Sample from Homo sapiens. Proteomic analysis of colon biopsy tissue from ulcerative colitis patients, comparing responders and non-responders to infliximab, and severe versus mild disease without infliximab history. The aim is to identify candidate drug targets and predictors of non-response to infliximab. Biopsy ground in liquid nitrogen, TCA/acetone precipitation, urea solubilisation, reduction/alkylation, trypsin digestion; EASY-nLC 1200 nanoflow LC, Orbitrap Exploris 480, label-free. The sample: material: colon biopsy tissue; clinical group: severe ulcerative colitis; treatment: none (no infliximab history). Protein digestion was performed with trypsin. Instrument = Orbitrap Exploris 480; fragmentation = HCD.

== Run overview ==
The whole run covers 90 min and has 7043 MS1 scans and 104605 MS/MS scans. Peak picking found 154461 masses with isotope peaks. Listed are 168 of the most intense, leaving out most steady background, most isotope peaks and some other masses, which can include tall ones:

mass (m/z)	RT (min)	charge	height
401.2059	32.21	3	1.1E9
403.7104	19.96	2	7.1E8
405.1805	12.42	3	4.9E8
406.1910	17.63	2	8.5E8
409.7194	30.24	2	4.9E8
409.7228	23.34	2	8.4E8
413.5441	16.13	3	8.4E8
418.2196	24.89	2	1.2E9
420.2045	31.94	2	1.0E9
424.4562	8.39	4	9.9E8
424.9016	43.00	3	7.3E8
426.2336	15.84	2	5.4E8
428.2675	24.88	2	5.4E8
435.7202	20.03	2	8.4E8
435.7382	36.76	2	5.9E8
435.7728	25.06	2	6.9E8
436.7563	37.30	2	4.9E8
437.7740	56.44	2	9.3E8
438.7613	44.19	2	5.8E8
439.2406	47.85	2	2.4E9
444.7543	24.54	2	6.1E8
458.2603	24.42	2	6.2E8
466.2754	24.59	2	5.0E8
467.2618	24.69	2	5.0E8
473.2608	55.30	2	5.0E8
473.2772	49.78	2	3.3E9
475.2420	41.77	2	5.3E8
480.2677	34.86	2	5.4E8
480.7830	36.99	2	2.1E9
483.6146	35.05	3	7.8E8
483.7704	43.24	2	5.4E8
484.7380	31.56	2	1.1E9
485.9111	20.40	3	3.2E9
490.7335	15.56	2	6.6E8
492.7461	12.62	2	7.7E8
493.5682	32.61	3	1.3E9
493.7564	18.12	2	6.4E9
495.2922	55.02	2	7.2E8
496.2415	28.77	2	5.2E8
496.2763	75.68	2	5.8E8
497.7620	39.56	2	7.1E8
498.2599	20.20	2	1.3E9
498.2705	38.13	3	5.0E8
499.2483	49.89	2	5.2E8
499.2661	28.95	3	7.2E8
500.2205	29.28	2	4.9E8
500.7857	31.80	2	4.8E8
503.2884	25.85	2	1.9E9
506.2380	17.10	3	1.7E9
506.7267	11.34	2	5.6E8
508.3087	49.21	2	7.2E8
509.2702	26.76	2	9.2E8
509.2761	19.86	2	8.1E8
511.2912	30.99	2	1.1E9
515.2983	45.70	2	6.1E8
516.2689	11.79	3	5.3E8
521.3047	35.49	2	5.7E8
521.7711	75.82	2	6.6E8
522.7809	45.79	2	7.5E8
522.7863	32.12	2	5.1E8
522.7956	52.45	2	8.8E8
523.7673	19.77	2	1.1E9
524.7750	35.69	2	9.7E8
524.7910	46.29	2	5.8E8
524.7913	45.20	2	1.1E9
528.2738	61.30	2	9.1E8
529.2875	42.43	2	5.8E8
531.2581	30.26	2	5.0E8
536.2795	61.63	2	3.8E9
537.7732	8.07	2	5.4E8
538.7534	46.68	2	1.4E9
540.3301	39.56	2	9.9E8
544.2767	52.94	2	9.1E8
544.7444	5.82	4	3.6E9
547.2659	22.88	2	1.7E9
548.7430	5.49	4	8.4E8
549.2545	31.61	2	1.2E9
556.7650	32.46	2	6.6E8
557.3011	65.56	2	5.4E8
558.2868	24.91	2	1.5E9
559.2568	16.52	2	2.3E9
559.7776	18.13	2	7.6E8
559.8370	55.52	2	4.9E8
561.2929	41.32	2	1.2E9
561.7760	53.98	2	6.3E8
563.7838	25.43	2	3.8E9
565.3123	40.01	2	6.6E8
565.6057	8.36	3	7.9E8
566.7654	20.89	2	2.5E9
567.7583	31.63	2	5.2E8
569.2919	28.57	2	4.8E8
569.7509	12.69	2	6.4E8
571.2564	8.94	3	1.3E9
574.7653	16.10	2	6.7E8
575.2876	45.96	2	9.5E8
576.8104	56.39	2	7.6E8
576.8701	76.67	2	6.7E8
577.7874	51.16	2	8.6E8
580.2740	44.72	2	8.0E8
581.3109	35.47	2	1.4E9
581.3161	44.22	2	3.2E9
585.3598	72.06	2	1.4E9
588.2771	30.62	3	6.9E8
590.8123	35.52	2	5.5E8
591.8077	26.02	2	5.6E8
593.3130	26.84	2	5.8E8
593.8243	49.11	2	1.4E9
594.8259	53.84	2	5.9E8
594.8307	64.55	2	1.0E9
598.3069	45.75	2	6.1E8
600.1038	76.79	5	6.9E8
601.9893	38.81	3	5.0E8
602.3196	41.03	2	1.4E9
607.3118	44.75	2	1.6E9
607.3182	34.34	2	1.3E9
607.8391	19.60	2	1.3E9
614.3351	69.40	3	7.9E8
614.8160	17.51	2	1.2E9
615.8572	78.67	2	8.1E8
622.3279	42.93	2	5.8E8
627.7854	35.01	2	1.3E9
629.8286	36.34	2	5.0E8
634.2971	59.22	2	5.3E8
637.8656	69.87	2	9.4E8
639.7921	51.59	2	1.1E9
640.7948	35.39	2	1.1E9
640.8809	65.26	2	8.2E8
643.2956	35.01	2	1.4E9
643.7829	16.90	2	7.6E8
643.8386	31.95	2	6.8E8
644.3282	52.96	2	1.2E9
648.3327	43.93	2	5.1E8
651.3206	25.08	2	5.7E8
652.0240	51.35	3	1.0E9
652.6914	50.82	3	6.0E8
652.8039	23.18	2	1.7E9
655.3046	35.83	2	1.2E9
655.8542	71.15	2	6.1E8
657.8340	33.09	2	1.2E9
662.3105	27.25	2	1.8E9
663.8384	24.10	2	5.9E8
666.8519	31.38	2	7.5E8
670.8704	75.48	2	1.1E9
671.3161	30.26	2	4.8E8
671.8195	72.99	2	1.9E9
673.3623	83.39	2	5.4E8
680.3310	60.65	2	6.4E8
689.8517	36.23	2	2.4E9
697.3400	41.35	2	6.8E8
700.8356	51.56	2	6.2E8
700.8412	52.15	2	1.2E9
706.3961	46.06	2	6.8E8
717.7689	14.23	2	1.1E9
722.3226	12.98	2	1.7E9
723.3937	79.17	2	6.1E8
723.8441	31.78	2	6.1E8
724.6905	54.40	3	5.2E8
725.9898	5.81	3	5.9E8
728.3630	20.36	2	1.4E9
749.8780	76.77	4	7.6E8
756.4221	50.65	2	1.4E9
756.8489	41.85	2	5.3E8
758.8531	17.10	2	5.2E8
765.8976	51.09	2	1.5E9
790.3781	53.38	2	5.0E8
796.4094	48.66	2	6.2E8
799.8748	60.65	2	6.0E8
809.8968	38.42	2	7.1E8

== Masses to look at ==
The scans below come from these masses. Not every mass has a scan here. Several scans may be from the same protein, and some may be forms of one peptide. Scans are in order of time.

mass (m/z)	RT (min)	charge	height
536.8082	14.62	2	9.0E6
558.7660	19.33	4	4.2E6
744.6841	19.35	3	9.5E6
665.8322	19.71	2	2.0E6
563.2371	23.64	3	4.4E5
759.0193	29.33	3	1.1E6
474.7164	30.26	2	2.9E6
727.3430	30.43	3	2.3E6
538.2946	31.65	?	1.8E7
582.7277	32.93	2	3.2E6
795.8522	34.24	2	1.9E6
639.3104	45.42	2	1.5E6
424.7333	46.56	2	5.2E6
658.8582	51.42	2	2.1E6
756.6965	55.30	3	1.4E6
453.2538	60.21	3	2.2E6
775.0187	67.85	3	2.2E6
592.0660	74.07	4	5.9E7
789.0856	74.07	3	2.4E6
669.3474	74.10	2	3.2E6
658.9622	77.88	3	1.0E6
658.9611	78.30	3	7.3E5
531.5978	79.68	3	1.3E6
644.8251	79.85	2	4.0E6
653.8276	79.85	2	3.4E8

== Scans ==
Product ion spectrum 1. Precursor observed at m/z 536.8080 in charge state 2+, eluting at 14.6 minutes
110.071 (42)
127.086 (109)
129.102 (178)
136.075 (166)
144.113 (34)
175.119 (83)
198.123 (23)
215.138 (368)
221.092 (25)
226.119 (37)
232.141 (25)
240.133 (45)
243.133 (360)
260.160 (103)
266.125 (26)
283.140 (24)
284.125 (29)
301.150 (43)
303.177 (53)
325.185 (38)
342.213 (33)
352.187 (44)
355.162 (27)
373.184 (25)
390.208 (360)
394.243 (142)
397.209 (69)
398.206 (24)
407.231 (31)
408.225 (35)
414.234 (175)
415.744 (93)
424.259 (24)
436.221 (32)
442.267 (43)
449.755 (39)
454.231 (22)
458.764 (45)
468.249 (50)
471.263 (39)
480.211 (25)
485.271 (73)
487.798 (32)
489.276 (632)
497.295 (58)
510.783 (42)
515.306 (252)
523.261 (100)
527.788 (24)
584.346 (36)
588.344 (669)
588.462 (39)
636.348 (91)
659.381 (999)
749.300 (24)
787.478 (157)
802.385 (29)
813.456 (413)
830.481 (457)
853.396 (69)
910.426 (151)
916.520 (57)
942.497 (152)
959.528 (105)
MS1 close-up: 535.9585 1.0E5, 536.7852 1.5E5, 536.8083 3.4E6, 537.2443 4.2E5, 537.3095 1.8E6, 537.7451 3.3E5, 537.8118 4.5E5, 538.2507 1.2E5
Rank 1: IEK[Carbamyl]AVVSQR
Estimated confidence: 0.90
Identified fragments:
mz,ion
175.119,y1
215.138,a2
243.133,b2
283.140,internal EK[Carbamyl]-18
301.150,internal EK[Carbamyl]
303.177,y2
342.213,b6^2+
373.184,y3-17
390.208,y3
397.209,b3-17
407.231,y7-17^2+
414.234,b3
415.744,y7^2+
449.755,b8^2+
468.249,b4-17
471.263,y4-18
485.271,b4
489.276,y4
584.346,b5
588.344,y5
659.381,y6
813.456,y7-17
830.481,y7
942.497,y8-17
959.528,y8

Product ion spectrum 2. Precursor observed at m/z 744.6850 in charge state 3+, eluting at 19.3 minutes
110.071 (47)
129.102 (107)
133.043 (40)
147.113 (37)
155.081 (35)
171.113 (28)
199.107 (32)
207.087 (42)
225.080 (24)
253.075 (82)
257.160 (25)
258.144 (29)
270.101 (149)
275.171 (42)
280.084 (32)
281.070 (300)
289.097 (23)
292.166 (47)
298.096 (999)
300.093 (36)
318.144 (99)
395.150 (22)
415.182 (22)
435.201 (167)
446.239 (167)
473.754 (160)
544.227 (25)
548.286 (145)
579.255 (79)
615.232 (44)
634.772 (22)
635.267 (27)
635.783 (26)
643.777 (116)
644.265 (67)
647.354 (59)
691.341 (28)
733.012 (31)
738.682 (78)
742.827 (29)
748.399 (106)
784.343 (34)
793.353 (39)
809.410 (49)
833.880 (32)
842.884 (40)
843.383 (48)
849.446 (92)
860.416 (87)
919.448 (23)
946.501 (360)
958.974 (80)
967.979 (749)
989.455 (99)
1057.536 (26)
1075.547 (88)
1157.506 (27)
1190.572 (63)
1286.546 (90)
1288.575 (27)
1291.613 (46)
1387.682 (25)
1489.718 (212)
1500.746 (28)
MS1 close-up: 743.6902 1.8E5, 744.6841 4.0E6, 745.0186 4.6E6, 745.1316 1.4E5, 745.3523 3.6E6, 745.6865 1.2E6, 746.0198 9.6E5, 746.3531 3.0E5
Rank 1: C[Carbamidomethyl]HPGYKPTTDEPTTVIC[Carbamidomethyl]QK
Estimated confidence: 0.99
Identified fragments:
mz,ion
110.071,H immonium
129.102,y1-18
133.043,a1
147.113,y1
155.081,internal PG
171.113,internal PT-28
199.107,internal PT
257.160,y2-18
258.144,y2-17
270.101,a2
275.171,y2
280.084,b2-18
289.097,internal C[Carbamidomethyl]Q
292.166,internal YK
298.096,b2
318.144,internal PGY
395.150,b3
415.182,internal PTTD
435.201,y3
446.239,internal PGYK
473.754,y8^2+
544.227,internal PTTDE
548.286,y4
579.255,b10^2+
615.232,b5
634.772,b11-18^2+
635.267,b11-17^2+
643.777,b11^2+
647.354,y5
691.341,y18^3+
738.682,prec-18^3+
742.827,b13^2+
748.399,y6
784.343,b14-18^2+
793.353,b14^2+
809.410,y14^2+
833.880,b15-18^2+
842.884,b15^2+
843.383,b15^2+ isotope
849.446,y7
919.448,y16^2+
946.501,y8
958.974,y17-18^2+
967.979,y17^2+
1057.536,y9-18
1075.547,y9
1157.506,b10
1190.572,y10
1286.546,b11
1291.613,y11
1489.718,y13

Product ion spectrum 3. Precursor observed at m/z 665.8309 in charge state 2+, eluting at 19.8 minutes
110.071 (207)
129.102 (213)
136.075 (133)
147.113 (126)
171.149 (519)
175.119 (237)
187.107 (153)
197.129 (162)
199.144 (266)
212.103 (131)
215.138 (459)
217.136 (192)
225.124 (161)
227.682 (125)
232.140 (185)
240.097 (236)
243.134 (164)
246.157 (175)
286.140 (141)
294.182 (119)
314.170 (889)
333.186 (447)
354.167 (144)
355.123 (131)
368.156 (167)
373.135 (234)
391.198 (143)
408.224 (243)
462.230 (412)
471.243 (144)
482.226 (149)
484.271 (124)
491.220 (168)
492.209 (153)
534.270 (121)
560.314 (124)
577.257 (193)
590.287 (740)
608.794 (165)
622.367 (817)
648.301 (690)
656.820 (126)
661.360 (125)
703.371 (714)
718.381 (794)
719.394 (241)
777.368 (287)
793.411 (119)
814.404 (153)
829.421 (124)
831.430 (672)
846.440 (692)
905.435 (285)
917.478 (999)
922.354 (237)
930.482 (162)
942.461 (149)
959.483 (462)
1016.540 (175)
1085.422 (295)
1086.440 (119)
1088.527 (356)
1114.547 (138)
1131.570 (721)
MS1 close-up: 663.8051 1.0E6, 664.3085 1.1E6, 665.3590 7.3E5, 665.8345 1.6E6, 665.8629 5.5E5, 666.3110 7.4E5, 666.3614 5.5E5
Rank 1: ELEQQLQESAR
Estimated confidence: 0.99
Identified fragments:
mz,ion
175.119,y1
215.138,a2
225.124,b2-18
243.134,b2
246.157,y2
333.186,y3
354.167,b3-18
462.230,y4
471.243,y8-18^2+
482.226,b4-18
590.287,y5
656.820,prec-18^2+
703.371,y6
814.404,y7-17
831.430,y7
942.461,y8-17
959.483,y8
1088.527,y9

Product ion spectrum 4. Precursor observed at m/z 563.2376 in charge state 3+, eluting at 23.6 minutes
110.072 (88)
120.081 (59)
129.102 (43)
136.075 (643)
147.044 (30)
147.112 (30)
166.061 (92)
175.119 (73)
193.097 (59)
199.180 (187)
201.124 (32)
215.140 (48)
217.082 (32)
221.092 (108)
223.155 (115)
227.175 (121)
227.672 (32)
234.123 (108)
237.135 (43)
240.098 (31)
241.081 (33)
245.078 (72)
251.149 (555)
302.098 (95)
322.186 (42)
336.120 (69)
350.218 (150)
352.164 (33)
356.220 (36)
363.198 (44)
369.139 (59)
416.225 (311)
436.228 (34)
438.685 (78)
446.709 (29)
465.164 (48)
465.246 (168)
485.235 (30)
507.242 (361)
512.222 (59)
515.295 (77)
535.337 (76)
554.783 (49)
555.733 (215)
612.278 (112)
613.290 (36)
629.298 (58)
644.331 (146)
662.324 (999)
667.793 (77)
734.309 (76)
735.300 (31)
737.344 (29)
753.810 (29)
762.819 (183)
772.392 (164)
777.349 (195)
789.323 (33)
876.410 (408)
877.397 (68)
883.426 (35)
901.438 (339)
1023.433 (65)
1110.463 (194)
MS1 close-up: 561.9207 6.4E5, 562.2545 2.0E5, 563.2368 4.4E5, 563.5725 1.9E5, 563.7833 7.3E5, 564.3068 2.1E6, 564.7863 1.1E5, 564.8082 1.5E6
Rank 1: YGDEISFSC[Carbamidomethyl]HETSR
Estimated confidence: 0.99
Identified fragments:
mz,ion
110.072,H immonium
120.081,F immonium
136.075,Y immonium
175.119,y1
193.097,a2
221.092,b2
302.098,internal GDE
336.120,b3
363.198,y3
438.685,y7^2+
465.164,b4
512.222,y8^2+
555.733,y9^2+
612.278,y10^2+
629.298,y5
667.793,y11-18^2+
734.309,y12^2+
753.810,y13-18^2+
762.819,y13^2+
789.323,y6
1023.433,y8
1110.463,y9

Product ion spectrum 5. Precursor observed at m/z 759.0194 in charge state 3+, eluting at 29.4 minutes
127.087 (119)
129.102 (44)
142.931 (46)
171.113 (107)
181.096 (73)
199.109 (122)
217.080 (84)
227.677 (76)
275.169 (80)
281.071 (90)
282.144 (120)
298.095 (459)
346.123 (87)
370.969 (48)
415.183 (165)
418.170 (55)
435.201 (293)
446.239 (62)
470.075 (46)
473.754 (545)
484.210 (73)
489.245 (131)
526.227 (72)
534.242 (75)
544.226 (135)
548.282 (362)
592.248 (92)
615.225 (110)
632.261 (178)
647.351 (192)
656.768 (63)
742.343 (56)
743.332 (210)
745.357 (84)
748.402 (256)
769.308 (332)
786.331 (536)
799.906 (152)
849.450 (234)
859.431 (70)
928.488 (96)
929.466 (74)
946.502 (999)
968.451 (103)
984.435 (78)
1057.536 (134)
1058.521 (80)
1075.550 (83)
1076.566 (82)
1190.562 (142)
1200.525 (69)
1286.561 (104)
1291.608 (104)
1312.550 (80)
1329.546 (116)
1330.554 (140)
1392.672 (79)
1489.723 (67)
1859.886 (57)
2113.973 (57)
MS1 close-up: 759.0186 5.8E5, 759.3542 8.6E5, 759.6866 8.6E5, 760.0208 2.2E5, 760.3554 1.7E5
Against scan 2, this peptide measures about 43.00 Da heavier. The peaks in common include that scan's y6, y7, y8, y8^2+, y9, y10, y11 and y13. Shifted by that mass: that scan's b10 to 1200.525, b11 to 1329.546.
Rank 1: C[Carbamidomethyl]HPGYK[Carbamyl]PTTDEPTTVIC[Carbamidomethyl]QK
Estimated confidence: 0.90
Identified fragments:
mz,ion
129.102,y1-18
171.113,internal PT-28
181.096,internal PT-18
199.109,internal PT
217.080,internal TD
275.169,y2
298.095,b2
346.123,internal TDE
415.183,internal PTTD
418.170,y3-17
435.201,y3
473.754,y8^2+
484.210,b8-17^2+
489.245,internal PGYK[Carbamyl]
534.242,b9-18^2+
544.226,internal PTTDE
548.282,y4
592.248,b10-17^2+
615.225,b5
647.351,y5
656.768,b11-17^2+
745.357,y13^2+
748.402,y6
769.308,b6-17
786.331,b6
849.450,y7
928.488,y8-18
929.466,y8-17
946.502,y8
984.435,b8
1057.536,y9-18
1058.521,y9-17
1075.550,y9
1190.562,y10
1200.525,b10
1291.608,y11
1312.550,b11-17
1329.546,b11
1330.554,b11 isotope
1392.672,y12
1489.723,y13

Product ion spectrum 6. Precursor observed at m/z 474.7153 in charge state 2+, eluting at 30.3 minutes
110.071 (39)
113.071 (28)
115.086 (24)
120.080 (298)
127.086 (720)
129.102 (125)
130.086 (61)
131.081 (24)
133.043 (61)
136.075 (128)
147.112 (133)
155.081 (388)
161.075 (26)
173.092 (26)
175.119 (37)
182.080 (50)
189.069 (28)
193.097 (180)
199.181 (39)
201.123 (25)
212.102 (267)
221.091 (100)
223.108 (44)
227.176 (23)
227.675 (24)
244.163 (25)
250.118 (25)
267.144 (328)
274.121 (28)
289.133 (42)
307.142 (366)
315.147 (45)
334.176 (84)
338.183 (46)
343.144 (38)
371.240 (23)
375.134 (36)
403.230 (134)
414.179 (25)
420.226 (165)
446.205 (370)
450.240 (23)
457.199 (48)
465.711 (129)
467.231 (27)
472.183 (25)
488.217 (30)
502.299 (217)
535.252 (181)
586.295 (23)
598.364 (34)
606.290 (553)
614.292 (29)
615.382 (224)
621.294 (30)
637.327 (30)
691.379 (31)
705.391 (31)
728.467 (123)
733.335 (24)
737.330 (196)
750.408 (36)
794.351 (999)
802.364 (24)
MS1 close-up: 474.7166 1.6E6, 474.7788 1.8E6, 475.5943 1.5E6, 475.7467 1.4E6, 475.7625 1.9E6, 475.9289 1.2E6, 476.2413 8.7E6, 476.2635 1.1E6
Rank 1: GPGMADIC[Carbamidomethyl]K
Estimated confidence: 0.99
Identified fragments:
mz,ion
127.086,a2
129.102,y1-18
130.086,y1-17
133.043,C(cam) immonium
147.112,y1
155.081,b2
161.075,internal GM-28
189.069,internal GM
212.102,b3
274.121,internal IC[Carbamidomethyl]
289.133,y2-18
307.142,y2
315.147,a4
343.144,b4
375.134,internal GMAD
414.179,b5
420.226,y3
446.205,y8^2+
465.711,prec-18^2+
472.183,internal PGMAD
535.252,y4
606.290,y5
737.330,y6
794.351,y7

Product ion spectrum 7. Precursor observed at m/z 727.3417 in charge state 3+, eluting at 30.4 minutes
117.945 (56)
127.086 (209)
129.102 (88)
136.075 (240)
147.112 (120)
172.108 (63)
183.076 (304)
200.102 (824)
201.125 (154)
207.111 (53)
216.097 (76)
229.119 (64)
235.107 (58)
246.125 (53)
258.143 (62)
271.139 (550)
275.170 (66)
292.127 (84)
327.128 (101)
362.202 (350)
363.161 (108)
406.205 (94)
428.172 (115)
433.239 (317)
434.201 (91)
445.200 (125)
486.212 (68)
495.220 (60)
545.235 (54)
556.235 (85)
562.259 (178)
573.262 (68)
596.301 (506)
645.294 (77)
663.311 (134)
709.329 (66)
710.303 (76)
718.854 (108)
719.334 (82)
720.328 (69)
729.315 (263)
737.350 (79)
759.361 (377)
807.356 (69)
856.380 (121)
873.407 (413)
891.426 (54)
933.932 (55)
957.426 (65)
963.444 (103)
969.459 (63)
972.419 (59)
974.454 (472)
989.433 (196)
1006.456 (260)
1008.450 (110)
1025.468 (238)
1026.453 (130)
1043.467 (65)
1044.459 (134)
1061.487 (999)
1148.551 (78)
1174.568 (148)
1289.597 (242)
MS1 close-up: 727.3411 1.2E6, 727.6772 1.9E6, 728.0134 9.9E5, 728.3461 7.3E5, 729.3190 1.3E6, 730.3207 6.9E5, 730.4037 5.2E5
Rank 1: AQAYQTGK[Carbamyl]DISTNYYASQK
Estimated confidence: 0.90
Identified fragments:
mz,ion
129.102,y1-18
136.075,Y immonium
147.112,y1
172.108,a2
183.076,b2-17
200.102,b2
207.111,internal AY-28
216.097,internal TN
229.119,internal DI
235.107,internal AY
258.143,y2-17
271.139,b3
275.170,y2
292.127,internal YQ
362.202,y3
406.205,a4
433.239,y4
434.201,b4
445.200,internal TGK[Carbamyl]D
495.220,b9-17^2+
545.235,b5-17
562.259,b5
596.301,y5
663.311,b6
720.328,b7
759.361,y6
856.380,y7-17
873.407,y7
891.426,b8
957.426,y8-17
974.454,y8
989.433,b9-17
1006.456,b9
1008.450,b18-18^2+
1043.467,y9-18
1044.459,y9-17
1061.487,y9
1174.568,y10
1289.597,y11

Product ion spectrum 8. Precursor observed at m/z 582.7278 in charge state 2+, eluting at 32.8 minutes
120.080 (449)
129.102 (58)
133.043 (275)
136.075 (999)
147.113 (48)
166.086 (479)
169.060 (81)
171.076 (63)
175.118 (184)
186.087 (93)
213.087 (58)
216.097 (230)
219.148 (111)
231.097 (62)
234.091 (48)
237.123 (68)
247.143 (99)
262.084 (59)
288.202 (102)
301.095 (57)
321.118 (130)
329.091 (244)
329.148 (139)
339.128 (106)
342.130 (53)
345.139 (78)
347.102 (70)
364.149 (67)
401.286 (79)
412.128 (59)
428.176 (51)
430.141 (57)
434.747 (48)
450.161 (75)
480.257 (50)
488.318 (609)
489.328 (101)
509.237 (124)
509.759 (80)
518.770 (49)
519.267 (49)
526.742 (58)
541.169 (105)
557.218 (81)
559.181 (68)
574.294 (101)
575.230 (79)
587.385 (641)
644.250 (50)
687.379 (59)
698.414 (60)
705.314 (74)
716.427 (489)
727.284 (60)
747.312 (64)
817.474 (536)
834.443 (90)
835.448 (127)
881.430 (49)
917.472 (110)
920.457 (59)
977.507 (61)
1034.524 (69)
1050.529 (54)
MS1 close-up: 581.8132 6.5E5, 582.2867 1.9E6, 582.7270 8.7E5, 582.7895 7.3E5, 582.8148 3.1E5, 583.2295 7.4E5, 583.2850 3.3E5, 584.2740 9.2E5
Rank 1: SQETEC[Carbamidomethyl]TYF
Estimated confidence: 0.98
Identified fragments:
mz,ion
120.080,F immonium
133.043,C(cam) immonium
136.075,Y immonium
166.086,y1
216.097,b2
329.148,y2
345.139,b3
428.176,b4-18
557.218,b5-18
575.230,b5

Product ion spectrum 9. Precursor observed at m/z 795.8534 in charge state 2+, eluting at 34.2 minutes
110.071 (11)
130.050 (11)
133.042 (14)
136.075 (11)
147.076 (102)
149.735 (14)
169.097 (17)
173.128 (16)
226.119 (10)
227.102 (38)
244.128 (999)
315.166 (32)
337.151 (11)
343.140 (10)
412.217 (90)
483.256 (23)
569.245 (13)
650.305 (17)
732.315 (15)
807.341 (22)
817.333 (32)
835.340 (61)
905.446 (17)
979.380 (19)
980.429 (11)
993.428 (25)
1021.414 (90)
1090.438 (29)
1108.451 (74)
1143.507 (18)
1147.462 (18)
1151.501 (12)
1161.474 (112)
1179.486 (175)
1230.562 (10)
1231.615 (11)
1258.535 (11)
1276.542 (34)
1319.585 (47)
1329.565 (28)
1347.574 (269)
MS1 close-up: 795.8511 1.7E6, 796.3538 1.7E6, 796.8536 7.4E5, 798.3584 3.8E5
Rank 1: LSC[Carbamidomethyl]SYSHWSAPAPQ
Estimated confidence: 0.99
Identified fragments:
mz,ion
110.071,H immonium
130.050,y1-17
133.042,C(cam) immonium
136.075,Y immonium
147.076,y1
169.097,internal AP
173.128,a2
226.119,y2-18
227.102,y2-17
244.128,y2
315.166,y3
343.140,b3-18
412.217,y4
483.256,y5
807.341,a7
817.333,b7-18
835.340,b7
993.428,a8
1021.414,b8
1090.438,b9-18
1108.451,b9
1143.507,y10
1161.474,b10-18
1179.486,b10
1230.562,y11
1258.535,b11-18
1276.542,b11
1319.585,a12
1329.565,b12-18
1347.574,b12

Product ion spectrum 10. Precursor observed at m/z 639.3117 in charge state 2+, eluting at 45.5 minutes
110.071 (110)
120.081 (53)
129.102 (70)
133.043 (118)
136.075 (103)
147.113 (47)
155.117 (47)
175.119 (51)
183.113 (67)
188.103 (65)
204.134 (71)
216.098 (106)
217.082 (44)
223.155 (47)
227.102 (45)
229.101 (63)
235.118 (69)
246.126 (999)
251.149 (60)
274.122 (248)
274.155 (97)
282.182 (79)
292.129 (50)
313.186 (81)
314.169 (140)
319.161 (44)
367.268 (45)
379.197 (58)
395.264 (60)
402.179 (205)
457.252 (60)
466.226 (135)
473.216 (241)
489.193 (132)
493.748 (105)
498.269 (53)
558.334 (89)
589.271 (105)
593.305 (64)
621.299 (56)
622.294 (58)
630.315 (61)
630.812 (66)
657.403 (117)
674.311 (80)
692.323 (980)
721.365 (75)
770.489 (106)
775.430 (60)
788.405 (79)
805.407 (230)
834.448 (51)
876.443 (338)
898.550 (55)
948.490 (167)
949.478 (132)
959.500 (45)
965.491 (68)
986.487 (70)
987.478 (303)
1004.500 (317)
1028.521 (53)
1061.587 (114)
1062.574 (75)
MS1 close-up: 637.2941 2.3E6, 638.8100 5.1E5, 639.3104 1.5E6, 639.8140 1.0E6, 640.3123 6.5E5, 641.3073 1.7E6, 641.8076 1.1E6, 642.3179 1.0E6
Rank 1: C[Carbamidomethyl]IQALPEFDGK
Estimated confidence: 0.99
Identified fragments:
mz,ion
120.081,F immonium
129.102,y1-18
133.043,a1
147.113,y1
204.134,y2
227.102,internal PE
246.126,a2
274.122,b2
282.182,internal ALP
313.186,internal IQA
319.161,y3
402.179,b3
466.226,y4
473.216,b4
489.193,internal PEFD
493.748,y9-18^2+
674.311,y6-18
692.323,y6
805.407,y7
876.443,y8
986.487,y9-18
987.478,y9-17
1004.500,y9

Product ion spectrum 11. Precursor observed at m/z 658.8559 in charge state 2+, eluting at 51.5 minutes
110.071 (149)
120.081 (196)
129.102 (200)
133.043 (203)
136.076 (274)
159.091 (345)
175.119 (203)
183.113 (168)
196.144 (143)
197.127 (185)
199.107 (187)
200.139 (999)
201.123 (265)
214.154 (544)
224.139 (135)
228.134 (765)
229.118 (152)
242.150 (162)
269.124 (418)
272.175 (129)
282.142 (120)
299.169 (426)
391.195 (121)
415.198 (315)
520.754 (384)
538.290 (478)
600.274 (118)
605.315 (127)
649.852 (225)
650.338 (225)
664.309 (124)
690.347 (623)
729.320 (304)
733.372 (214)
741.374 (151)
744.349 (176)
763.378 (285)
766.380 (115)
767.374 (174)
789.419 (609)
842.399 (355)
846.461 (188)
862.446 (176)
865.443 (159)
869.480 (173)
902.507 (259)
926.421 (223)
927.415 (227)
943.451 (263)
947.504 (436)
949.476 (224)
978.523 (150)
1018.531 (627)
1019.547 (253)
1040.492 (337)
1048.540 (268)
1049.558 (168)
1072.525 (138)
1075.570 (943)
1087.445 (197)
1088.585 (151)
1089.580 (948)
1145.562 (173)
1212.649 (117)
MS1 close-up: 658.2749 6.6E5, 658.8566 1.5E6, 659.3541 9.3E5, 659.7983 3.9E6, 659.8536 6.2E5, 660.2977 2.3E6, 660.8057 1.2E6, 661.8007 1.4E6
Rank 1: NLAATLQDIETK
Estimated confidence: 0.99
Identified fragments:
mz,ion
129.102,y1-18
200.139,a2
228.134,b2
282.142,b3-17
299.169,b3
605.315,y5
649.852,prec-18^2+
650.338,prec-17^2+
733.372,y6
846.461,y7
947.504,y8
1018.531,y9
1089.580,y10
Likely interfering peptide: YDPTIEDFYR (2+, m/z 659.80): y1 175.119, y4 600.274, y5 729.320, y6 842.399, y7 943.451

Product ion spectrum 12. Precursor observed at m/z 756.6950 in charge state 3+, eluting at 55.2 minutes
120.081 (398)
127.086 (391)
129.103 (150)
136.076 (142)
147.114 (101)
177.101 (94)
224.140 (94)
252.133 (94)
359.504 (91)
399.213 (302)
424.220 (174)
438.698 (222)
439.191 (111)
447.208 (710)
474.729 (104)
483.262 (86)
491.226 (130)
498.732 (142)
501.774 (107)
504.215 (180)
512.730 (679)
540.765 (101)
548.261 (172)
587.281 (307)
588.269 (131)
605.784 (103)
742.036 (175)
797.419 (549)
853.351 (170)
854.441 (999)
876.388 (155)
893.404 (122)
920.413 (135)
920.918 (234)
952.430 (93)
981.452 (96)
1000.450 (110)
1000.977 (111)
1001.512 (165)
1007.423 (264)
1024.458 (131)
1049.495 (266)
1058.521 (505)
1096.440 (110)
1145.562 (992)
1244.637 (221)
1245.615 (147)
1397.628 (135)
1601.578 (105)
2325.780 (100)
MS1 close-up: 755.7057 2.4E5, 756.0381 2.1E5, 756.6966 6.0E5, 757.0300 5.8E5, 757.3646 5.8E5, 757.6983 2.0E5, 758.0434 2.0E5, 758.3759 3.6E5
Rank 1: K[Carbamyl]PDVSHGEMVSGFGPIYNYK
Estimated confidence: 0.75
Other contenders: [Carbamyl]-KPDVSHGEMVSGFGPIYNYK, 0.10
Identified fragments for the first candidate:
mz,ion
120.081,F immonium
129.103,y1-18
136.076,Y immonium
147.114,y1
252.133,b2-17
399.213,y6^2+
424.220,y3
438.698,b8-17^2+
439.191,internal DVSH
447.208,b8^2+
483.262,b4
504.215,b9-17^2+
512.730,b9^2+
587.281,y4
605.784,b11^2+
797.419,y6
854.441,y7
876.388,b8-17
893.404,b8
1000.450,y18^2+
1001.512,y8
1007.423,b9-17
1024.458,b9
1058.521,y9
1145.562,y10
1244.637,y11
1397.628,b13-17

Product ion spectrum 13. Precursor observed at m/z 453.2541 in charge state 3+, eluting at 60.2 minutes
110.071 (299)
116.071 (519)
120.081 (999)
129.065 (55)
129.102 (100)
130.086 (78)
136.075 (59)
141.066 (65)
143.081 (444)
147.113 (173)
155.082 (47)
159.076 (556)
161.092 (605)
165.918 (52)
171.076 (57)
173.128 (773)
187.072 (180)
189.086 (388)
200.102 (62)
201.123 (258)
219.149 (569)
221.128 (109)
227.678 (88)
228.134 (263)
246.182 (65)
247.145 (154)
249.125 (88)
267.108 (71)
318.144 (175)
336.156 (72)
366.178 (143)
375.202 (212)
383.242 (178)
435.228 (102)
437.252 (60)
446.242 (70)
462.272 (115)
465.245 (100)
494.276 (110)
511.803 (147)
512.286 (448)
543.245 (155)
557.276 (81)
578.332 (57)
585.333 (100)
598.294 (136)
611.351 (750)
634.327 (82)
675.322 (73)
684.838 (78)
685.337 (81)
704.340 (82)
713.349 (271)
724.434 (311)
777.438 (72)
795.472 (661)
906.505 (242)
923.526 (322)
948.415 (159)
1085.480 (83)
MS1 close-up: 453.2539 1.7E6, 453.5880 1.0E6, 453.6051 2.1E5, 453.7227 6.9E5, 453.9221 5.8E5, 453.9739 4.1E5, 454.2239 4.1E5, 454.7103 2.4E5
Rank 1: STFVQALVEHVK
Estimated confidence: 0.99
Identified fragments:
mz,ion
110.071,H immonium
120.081,F immonium
129.102,y1-18
130.086,y1-17
147.113,y1
161.092,a2
171.076,b2-18
189.086,b2
200.102,internal QA
219.149,internal FV-28
221.128,internal TF-28
228.134,internal VQ
246.182,y2
247.145,internal FV
249.125,internal TF
267.108,internal EH
318.144,b3-18
336.156,b3
366.178,internal VEH
375.202,internal FVQ
383.242,y3
435.228,b4
446.242,internal FVQA
462.272,y8^2+
465.245,internal VEHV
494.276,y4-18
511.803,y9^2+
512.286,y4
585.333,y10^2+
611.351,y5
634.327,b6
724.434,y6
795.472,y7
906.505,y8-17
923.526,y8

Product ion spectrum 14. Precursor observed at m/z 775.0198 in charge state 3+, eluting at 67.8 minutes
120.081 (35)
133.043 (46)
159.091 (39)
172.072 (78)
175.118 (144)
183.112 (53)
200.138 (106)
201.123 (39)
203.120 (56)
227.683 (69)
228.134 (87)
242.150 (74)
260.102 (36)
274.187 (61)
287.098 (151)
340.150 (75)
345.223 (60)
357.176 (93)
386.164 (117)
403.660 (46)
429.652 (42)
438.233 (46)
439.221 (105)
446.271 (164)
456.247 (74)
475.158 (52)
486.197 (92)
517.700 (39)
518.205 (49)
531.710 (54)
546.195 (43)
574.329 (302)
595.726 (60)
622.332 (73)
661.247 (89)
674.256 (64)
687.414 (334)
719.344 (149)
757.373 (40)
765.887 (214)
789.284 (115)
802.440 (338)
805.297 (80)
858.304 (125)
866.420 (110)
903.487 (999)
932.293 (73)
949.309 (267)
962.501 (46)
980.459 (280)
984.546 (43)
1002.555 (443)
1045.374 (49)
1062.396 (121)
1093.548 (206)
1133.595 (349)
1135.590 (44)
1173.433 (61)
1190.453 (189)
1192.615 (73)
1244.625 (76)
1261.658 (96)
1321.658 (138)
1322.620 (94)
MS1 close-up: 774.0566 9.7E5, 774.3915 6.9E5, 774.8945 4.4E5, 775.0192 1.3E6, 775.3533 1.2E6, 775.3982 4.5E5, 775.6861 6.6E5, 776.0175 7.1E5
Rank 1: NGDVC[Carbamidomethyl]QDC[Carbamidomethyl]IQMVTDIQTAVR
Estimated confidence: 0.99
Identified fragments:
mz,ion
133.043,C(cam) immonium
172.072,b2
175.118,y1
183.112,internal VT-18
201.123,internal VT
242.150,internal IQ
274.187,y2
287.098,b3
345.223,y3
357.176,internal DIQ
386.164,b4
446.271,y4
518.205,a5
546.195,b5
574.329,y5
674.256,b6
687.414,y6
789.284,b7
802.440,y7
903.487,y8
932.293,b8-17
949.309,b8
984.546,y9-18
1002.555,y9
1045.374,b9-17
1062.396,b9
1133.595,y10
1173.433,b10-17
1190.453,b10
1244.625,y11-17
1261.658,y11

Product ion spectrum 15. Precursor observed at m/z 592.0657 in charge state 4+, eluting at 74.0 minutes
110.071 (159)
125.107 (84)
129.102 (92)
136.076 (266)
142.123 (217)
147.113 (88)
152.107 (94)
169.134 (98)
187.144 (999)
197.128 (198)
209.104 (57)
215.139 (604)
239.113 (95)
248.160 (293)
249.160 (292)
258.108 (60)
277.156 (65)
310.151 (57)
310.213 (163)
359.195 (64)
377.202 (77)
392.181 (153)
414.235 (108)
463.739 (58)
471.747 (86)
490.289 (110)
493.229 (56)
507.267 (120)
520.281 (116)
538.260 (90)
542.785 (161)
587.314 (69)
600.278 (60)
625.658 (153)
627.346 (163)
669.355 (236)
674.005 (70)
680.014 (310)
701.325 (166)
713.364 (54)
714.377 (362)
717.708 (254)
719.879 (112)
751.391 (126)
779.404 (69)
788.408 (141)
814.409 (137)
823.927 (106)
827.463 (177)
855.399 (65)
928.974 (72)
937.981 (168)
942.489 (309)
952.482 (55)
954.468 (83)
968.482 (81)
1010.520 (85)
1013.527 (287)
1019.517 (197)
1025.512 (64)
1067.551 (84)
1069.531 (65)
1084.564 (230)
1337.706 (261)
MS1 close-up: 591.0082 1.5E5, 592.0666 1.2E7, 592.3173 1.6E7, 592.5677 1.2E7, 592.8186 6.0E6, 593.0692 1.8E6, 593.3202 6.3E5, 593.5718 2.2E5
Rank 1: LTLYDIAHTPGVAADLSHIETK
Estimated confidence: 0.99
Identified fragments:
mz,ion
110.071,H immonium
129.102,y1-18
136.076,Y immonium
147.113,y1
187.144,a2
197.128,b2-18
209.104,internal AH
215.139,b2
239.113,internal HT
248.160,y2
249.160,internal LY-28
258.108,internal AAD
277.156,internal LY
310.151,internal AHT
310.213,b3-18
359.195,y3-18
377.202,y3
392.181,internal LYD
414.235,y7^2+
471.747,y8^2+
490.289,y4
493.229,internal TLYD
507.267,y9^2+
542.785,y10^2+
587.314,y17^3+
625.658,y18^3+
627.346,y5
669.355,y13^2+
680.014,y19^3+
714.377,y6
717.708,y20^3+
719.879,y14^2+
751.391,y21^3+
779.404,y15-18^2+
788.408,y15^2+
823.927,y16^2+
827.463,y7
928.974,y18-18^2+
937.981,y18^2+
942.489,y8
1013.527,y9
1019.517,y19^2+
1084.564,y10
1337.706,y13

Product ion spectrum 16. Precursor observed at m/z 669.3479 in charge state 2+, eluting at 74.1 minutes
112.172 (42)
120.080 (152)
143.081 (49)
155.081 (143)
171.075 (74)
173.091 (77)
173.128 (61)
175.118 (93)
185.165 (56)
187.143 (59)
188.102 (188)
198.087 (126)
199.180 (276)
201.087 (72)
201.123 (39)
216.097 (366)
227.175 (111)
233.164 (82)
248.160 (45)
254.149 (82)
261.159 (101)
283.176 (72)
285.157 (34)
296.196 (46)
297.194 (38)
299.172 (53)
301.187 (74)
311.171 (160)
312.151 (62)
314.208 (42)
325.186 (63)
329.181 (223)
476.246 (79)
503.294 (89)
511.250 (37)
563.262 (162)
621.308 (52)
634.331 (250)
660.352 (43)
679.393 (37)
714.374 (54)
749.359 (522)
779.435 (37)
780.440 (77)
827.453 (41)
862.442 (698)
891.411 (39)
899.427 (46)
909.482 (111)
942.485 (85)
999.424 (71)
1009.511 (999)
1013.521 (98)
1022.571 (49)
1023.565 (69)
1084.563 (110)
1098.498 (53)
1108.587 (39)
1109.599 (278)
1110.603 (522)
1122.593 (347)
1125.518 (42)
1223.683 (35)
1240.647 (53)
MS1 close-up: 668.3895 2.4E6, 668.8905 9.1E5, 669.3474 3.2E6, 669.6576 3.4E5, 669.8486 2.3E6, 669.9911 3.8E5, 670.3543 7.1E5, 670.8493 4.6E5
Against scan 15, the neutral mass is about 1027.55 Da lighter. Recurring here: that scan's y2, y6, y7, y8, y9 and y10.
Rank 1: PGVAADLSHIETK
Estimated confidence: 0.80
Identified fragments:
mz,ion
155.081,b2
248.160,y2
254.149,b3
325.186,b4
511.250,b6
660.352,prec-18^2+
714.374,y6
827.453,y7
942.485,y8
1013.521,y9
1084.563,y10
1240.647,y12

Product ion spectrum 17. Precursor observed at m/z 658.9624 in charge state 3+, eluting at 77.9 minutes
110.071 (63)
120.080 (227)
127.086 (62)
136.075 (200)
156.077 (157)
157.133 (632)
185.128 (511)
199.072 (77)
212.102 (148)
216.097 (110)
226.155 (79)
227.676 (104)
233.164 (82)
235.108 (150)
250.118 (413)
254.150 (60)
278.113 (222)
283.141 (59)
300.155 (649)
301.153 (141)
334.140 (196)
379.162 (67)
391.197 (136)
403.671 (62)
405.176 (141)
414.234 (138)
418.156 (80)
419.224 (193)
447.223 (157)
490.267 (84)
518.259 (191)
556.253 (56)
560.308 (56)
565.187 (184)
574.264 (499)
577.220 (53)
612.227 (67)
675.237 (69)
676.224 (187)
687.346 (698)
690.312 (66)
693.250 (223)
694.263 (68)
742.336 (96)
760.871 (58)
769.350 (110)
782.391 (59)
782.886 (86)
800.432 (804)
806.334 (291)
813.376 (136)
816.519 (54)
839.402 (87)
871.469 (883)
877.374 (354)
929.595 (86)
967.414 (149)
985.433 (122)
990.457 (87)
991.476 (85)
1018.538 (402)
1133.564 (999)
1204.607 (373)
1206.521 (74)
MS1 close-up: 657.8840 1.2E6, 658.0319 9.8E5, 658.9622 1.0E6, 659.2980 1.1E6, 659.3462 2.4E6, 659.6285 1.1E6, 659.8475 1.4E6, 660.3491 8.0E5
Rank 1: NYISQYSEIAIQM[Oxidation]MMH
Estimated confidence: 0.80
Other contenders: NYISQYSEIAIQMM[Oxidation]MH, 0.10; NYISQYSEIAIQMMM[Oxidation]H, 0.05
Identified fragments for the first candidate:
mz,ion
110.071,H immonium
136.075,Y immonium
156.077,y1
250.118,a2
278.113,b2
379.162,internal SQY
391.197,b3
403.671,y6^2+
418.156,y3
565.187,y4
676.224,y5-17
693.250,y5
742.336,y6-64
769.350,b6
806.334,y6
813.376,y7-64
877.374,y7
967.414,b8-18
985.433,b8
990.457,y8
1206.521,y10

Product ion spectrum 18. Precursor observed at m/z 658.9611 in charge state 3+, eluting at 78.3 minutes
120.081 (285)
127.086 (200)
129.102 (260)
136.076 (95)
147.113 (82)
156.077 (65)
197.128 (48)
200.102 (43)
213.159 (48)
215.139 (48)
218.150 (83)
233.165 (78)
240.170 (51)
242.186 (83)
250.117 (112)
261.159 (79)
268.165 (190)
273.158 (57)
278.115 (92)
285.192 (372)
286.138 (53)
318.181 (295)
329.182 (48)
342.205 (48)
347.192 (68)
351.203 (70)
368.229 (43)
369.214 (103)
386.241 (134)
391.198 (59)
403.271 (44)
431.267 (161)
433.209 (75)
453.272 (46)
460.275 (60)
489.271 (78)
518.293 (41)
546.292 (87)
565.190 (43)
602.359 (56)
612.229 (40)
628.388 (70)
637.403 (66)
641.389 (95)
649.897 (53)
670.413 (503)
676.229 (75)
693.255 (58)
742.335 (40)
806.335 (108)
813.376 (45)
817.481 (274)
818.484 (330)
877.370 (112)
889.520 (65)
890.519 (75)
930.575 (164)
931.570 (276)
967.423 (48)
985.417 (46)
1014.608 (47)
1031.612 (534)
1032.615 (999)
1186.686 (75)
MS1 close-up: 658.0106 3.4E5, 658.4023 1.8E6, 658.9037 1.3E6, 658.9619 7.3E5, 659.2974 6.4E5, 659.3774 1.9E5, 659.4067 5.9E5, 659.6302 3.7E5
Rank 1: NYISQYSEIAIQMM[Oxidation]MH
Estimated confidence: 0.35
Other contenders: NYISQYSEIAIQMMM[Oxidation]H, 0.30; NYISQYSEIAIQM[Oxidation]MMH, 0.25
Identified fragments for the first candidate:
mz,ion
136.076,Y immonium
156.077,y1
250.117,a2
278.115,b2
391.198,b3
565.190,y4
676.229,y5-17
693.255,y5
742.335,y6-64
806.335,y6
813.376,y7-64
877.370,y7
967.423,b8-18
985.417,b8

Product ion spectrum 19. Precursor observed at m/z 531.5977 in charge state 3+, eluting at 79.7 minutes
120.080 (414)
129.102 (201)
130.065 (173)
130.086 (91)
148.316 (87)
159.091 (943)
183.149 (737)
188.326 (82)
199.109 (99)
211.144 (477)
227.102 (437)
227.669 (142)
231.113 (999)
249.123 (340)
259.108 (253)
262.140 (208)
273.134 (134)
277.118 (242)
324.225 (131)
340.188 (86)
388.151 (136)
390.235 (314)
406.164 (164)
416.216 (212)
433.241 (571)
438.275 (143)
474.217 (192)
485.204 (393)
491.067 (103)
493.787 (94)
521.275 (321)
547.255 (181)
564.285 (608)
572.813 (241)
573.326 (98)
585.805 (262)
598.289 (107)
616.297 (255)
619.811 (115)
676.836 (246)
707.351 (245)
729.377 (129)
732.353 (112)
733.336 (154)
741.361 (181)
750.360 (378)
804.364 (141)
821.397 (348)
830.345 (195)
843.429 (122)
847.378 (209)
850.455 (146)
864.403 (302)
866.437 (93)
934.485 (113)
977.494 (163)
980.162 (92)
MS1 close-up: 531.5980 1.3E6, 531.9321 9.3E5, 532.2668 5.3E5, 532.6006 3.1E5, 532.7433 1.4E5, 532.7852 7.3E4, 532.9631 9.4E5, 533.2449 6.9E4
Rank 1: EFEPLLNWMK[Carbamyl]DK
Estimated confidence: 0.90
Identified fragments:
mz,ion
120.080,F immonium
129.102,y1-18
130.086,y1-17
159.091,W immonium
183.149,internal PL-28
199.109,internal EP-28
211.144,internal PL
227.102,internal EP
249.123,a2
259.108,b2-18
262.140,y2
277.118,b2
340.188,internal EPL
388.151,b3-18
406.164,b3
416.216,y3-17
433.241,y3
485.204,b4-18
547.255,y4-17
564.285,y4
585.805,y9-17^2+
598.289,b5-18
616.297,b5
729.377,b6
732.353,y5-18
733.336,y5-17
750.360,y5
843.429,b7
847.378,y6-17
864.403,y6
977.494,y7

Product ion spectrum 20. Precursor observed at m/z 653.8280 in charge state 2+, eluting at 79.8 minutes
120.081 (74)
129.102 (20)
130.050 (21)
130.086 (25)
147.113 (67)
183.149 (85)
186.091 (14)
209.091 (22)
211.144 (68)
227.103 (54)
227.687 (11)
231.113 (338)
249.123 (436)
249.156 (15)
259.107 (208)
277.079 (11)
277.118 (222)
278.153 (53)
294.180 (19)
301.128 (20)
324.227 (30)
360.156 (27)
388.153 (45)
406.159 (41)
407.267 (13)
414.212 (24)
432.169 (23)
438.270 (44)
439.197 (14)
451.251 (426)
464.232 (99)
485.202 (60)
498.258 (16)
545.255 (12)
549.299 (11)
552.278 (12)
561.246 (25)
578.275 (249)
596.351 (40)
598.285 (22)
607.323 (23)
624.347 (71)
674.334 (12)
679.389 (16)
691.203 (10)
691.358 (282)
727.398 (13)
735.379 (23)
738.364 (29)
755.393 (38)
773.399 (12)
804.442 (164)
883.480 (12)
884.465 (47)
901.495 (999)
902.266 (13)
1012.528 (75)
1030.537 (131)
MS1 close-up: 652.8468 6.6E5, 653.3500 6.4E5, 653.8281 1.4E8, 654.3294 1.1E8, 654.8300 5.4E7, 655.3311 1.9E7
Relative to scan 19, this peptide measures about 286.13 Da lighter. The peaks in common include scan 19's b2 and b3. Shifted by that mass: scan 19's y3 to 147.113 (y1 here), y4 to 278.153 (y2 here), y5 to 464.232 (y3 here), y6 to 578.275 (y4 here), y7 to 691.358 (y5 here).
Rank 1: EFEPLLNWMK
Estimated confidence: 0.99
Identified fragments:
mz,ion
120.081,F immonium
129.102,y1-18
130.086,y1-17
147.113,y1
183.149,internal PL-28
209.091,internal EP-18
211.144,internal PL
227.103,internal EP
249.123,a2
259.107,b2-18
277.118,b2
278.153,y2
301.128,internal NW
324.227,internal PLL
388.153,b3-18
406.159,b3
414.212,internal LNW
432.169,internal NWM
438.270,internal PLLN
451.251,y7^2+
464.232,y3
485.202,b4-18
545.255,internal LNWM
561.246,y4-17
578.275,y4
598.285,b5-18
624.347,internal PLLNW
674.334,y5-17
691.358,y5
755.393,internal PLLNWM
804.442,y6
884.465,y7-17
901.495,y7
1012.528,y8-18
1030.537,y8

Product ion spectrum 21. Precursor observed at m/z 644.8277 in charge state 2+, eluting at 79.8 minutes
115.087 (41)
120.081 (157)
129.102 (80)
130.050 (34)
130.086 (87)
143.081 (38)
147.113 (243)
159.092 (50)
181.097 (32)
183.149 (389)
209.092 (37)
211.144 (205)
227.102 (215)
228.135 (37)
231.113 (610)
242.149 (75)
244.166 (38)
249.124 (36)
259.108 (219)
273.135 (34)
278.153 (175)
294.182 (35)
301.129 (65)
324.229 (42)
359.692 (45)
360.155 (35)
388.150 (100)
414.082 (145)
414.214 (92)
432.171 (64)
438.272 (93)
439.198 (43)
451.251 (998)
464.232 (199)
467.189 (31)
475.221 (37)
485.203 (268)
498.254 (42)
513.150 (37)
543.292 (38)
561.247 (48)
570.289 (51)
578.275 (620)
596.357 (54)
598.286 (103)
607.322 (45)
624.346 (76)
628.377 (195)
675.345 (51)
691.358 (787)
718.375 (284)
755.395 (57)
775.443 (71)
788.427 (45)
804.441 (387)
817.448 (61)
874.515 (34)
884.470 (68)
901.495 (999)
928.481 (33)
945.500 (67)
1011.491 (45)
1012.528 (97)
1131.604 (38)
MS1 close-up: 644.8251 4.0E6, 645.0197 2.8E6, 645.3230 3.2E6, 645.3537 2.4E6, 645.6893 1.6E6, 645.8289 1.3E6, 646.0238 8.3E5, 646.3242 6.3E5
Compared with scan 20, the neutral mass is about 18.00 Da lighter. Recurring here: scan 20's y1, y2, y3, y4, y5, y6, y7 and y7^2+. Shifted by that mass: scan 20's b3 to 388.150, y8 to 1012.528.
Rank 1: EFE[Dehydrated]PLLNWMK
Estimated confidence: 0.50
Other contenders: E[Dehydrated]FEPLLNWMK, 0.35
Identified fragments for the first candidate:
mz,ion
120.081,F immonium
129.102,y1-18
130.086,y1-17
147.113,y1
159.092,W immonium
181.097,internal E[Dehydrated]P-28
183.149,internal PL-28
209.092,internal E[Dehydrated]P
211.144,internal PL
228.135,internal LN
249.124,a2
259.108,b2-18
273.135,internal NW-28
278.153,y2
301.129,internal NW
324.229,internal PLL
360.155,a3
388.150,b3
414.214,internal LNW
432.171,internal NWM
438.272,internal PLLN
451.251,y7^2+
464.232,y3
467.189,b4-18
485.203,b4
498.254,y8-17^2+
561.247,y4-17
570.289,a5
578.275,y4
598.286,b5
624.346,internal PLLNW
691.358,y5
804.441,y6
884.470,y7-17
901.495,y7
1011.491,b8
1012.528,y8

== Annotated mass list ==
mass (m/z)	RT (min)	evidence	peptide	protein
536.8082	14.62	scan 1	IEK[Carbamyl]AVVSQR	HSP90B1
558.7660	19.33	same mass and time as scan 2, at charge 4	C[Carbamidomethyl]HPGYKPTTDEPTTVIC[Carbamidomethyl]QK	C4BPA
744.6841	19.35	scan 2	C[Carbamidomethyl]HPGYKPTTDEPTTVIC[Carbamidomethyl]QK	C4BPA
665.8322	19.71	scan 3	ELEQQLQESAR	PHLDB1
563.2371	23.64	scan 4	YGDEISFSC[Carbamidomethyl]HETSR	C4BPA
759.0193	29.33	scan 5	C[Carbamidomethyl]HPGYK[Carbamyl]PTTDEPTTVIC[Carbamidomethyl]QK	C4BPA
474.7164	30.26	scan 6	GPGMADIC[Carbamidomethyl]K	PSAP
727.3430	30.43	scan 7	AQAYQTGK[Carbamyl]DISTNYYASQK	HSP90B1
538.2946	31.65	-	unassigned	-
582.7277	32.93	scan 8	SQETEC[Carbamidomethyl]TYF	MDH2
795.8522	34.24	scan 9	LSC[Carbamidomethyl]SYSHWSAPAPQ	C4BPA
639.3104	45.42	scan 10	C[Carbamidomethyl]IQALPEFDGK	HSP90B1 (or a close relative)
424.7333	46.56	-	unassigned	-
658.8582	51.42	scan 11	NLAATLQDIETK	PHLDB1
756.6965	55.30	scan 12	K[Carbamyl]PDVSHGEMVSGFGPIYNYK (site uncertain)	C4BPA
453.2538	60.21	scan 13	STFVQALVEHVK	PSAP
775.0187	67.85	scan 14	NGDVC[Carbamidomethyl]QDC[Carbamidomethyl]IQMVTDIQTAVR	PSAP
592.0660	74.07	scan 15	LTLYDIAHTPGVAADLSHIETK	MDH2
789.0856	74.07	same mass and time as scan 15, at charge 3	LTLYDIAHTPGVAADLSHIETK	MDH2
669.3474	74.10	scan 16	PGVAADLSHIETK (uncertain)	MDH2, if the peptide is right
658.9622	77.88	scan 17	NYISQYSEIAIQM[Oxidation]MMH (site uncertain)	PSAP
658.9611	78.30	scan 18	NYISQYSEIAIQMM[Oxidation]MH (site uncertain)	PSAP
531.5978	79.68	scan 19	EFEPLLNWMK[Carbamyl]DK	HSP90B1
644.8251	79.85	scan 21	EFE[Dehydrated]PLLNWMK (site uncertain)	HSP90B1
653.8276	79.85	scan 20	EFEPLLNWMK	HSP90B1

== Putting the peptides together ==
- Scans 1, 7, 10, 19, 20 and 21: 5 peptides of Endoplasmin (HSP90B1, P14625). These scans cover residues 576-586, 614-625, 631-639 and 664-682 of its 803 residues. 1 of the peptides could also come from a close relative.
- Scans 2, 4, 5, 9 and 12: 4 peptides of C4b-binding protein alpha chain (C4BPA, P04003). These scans cover residues 241-260, 332-350, 391-404 and 466-479 of its 597 residues.
- Scans 3 and 11: 2 peptides of Pleckstrin homology-like domain family B member 1 (PHLDB1, Q86UU1). These scans cover residues 736-746 and 1021-1032 of its 1377 residues.
- Scans 6, 13, 14, 17 and 18: 4 peptides of Prosaposin (PSAP, P07602). These scans cover residues 194-213, 216-227 and 234-258 of its 524 residues.
- Scans 8 and 15: 2 peptides of Malate dehydrogenase, mitochondrial (MDH2, P40926). These scans cover residues 53-74 and 280-288 of its 338 residues. Scan 16 may belong here too.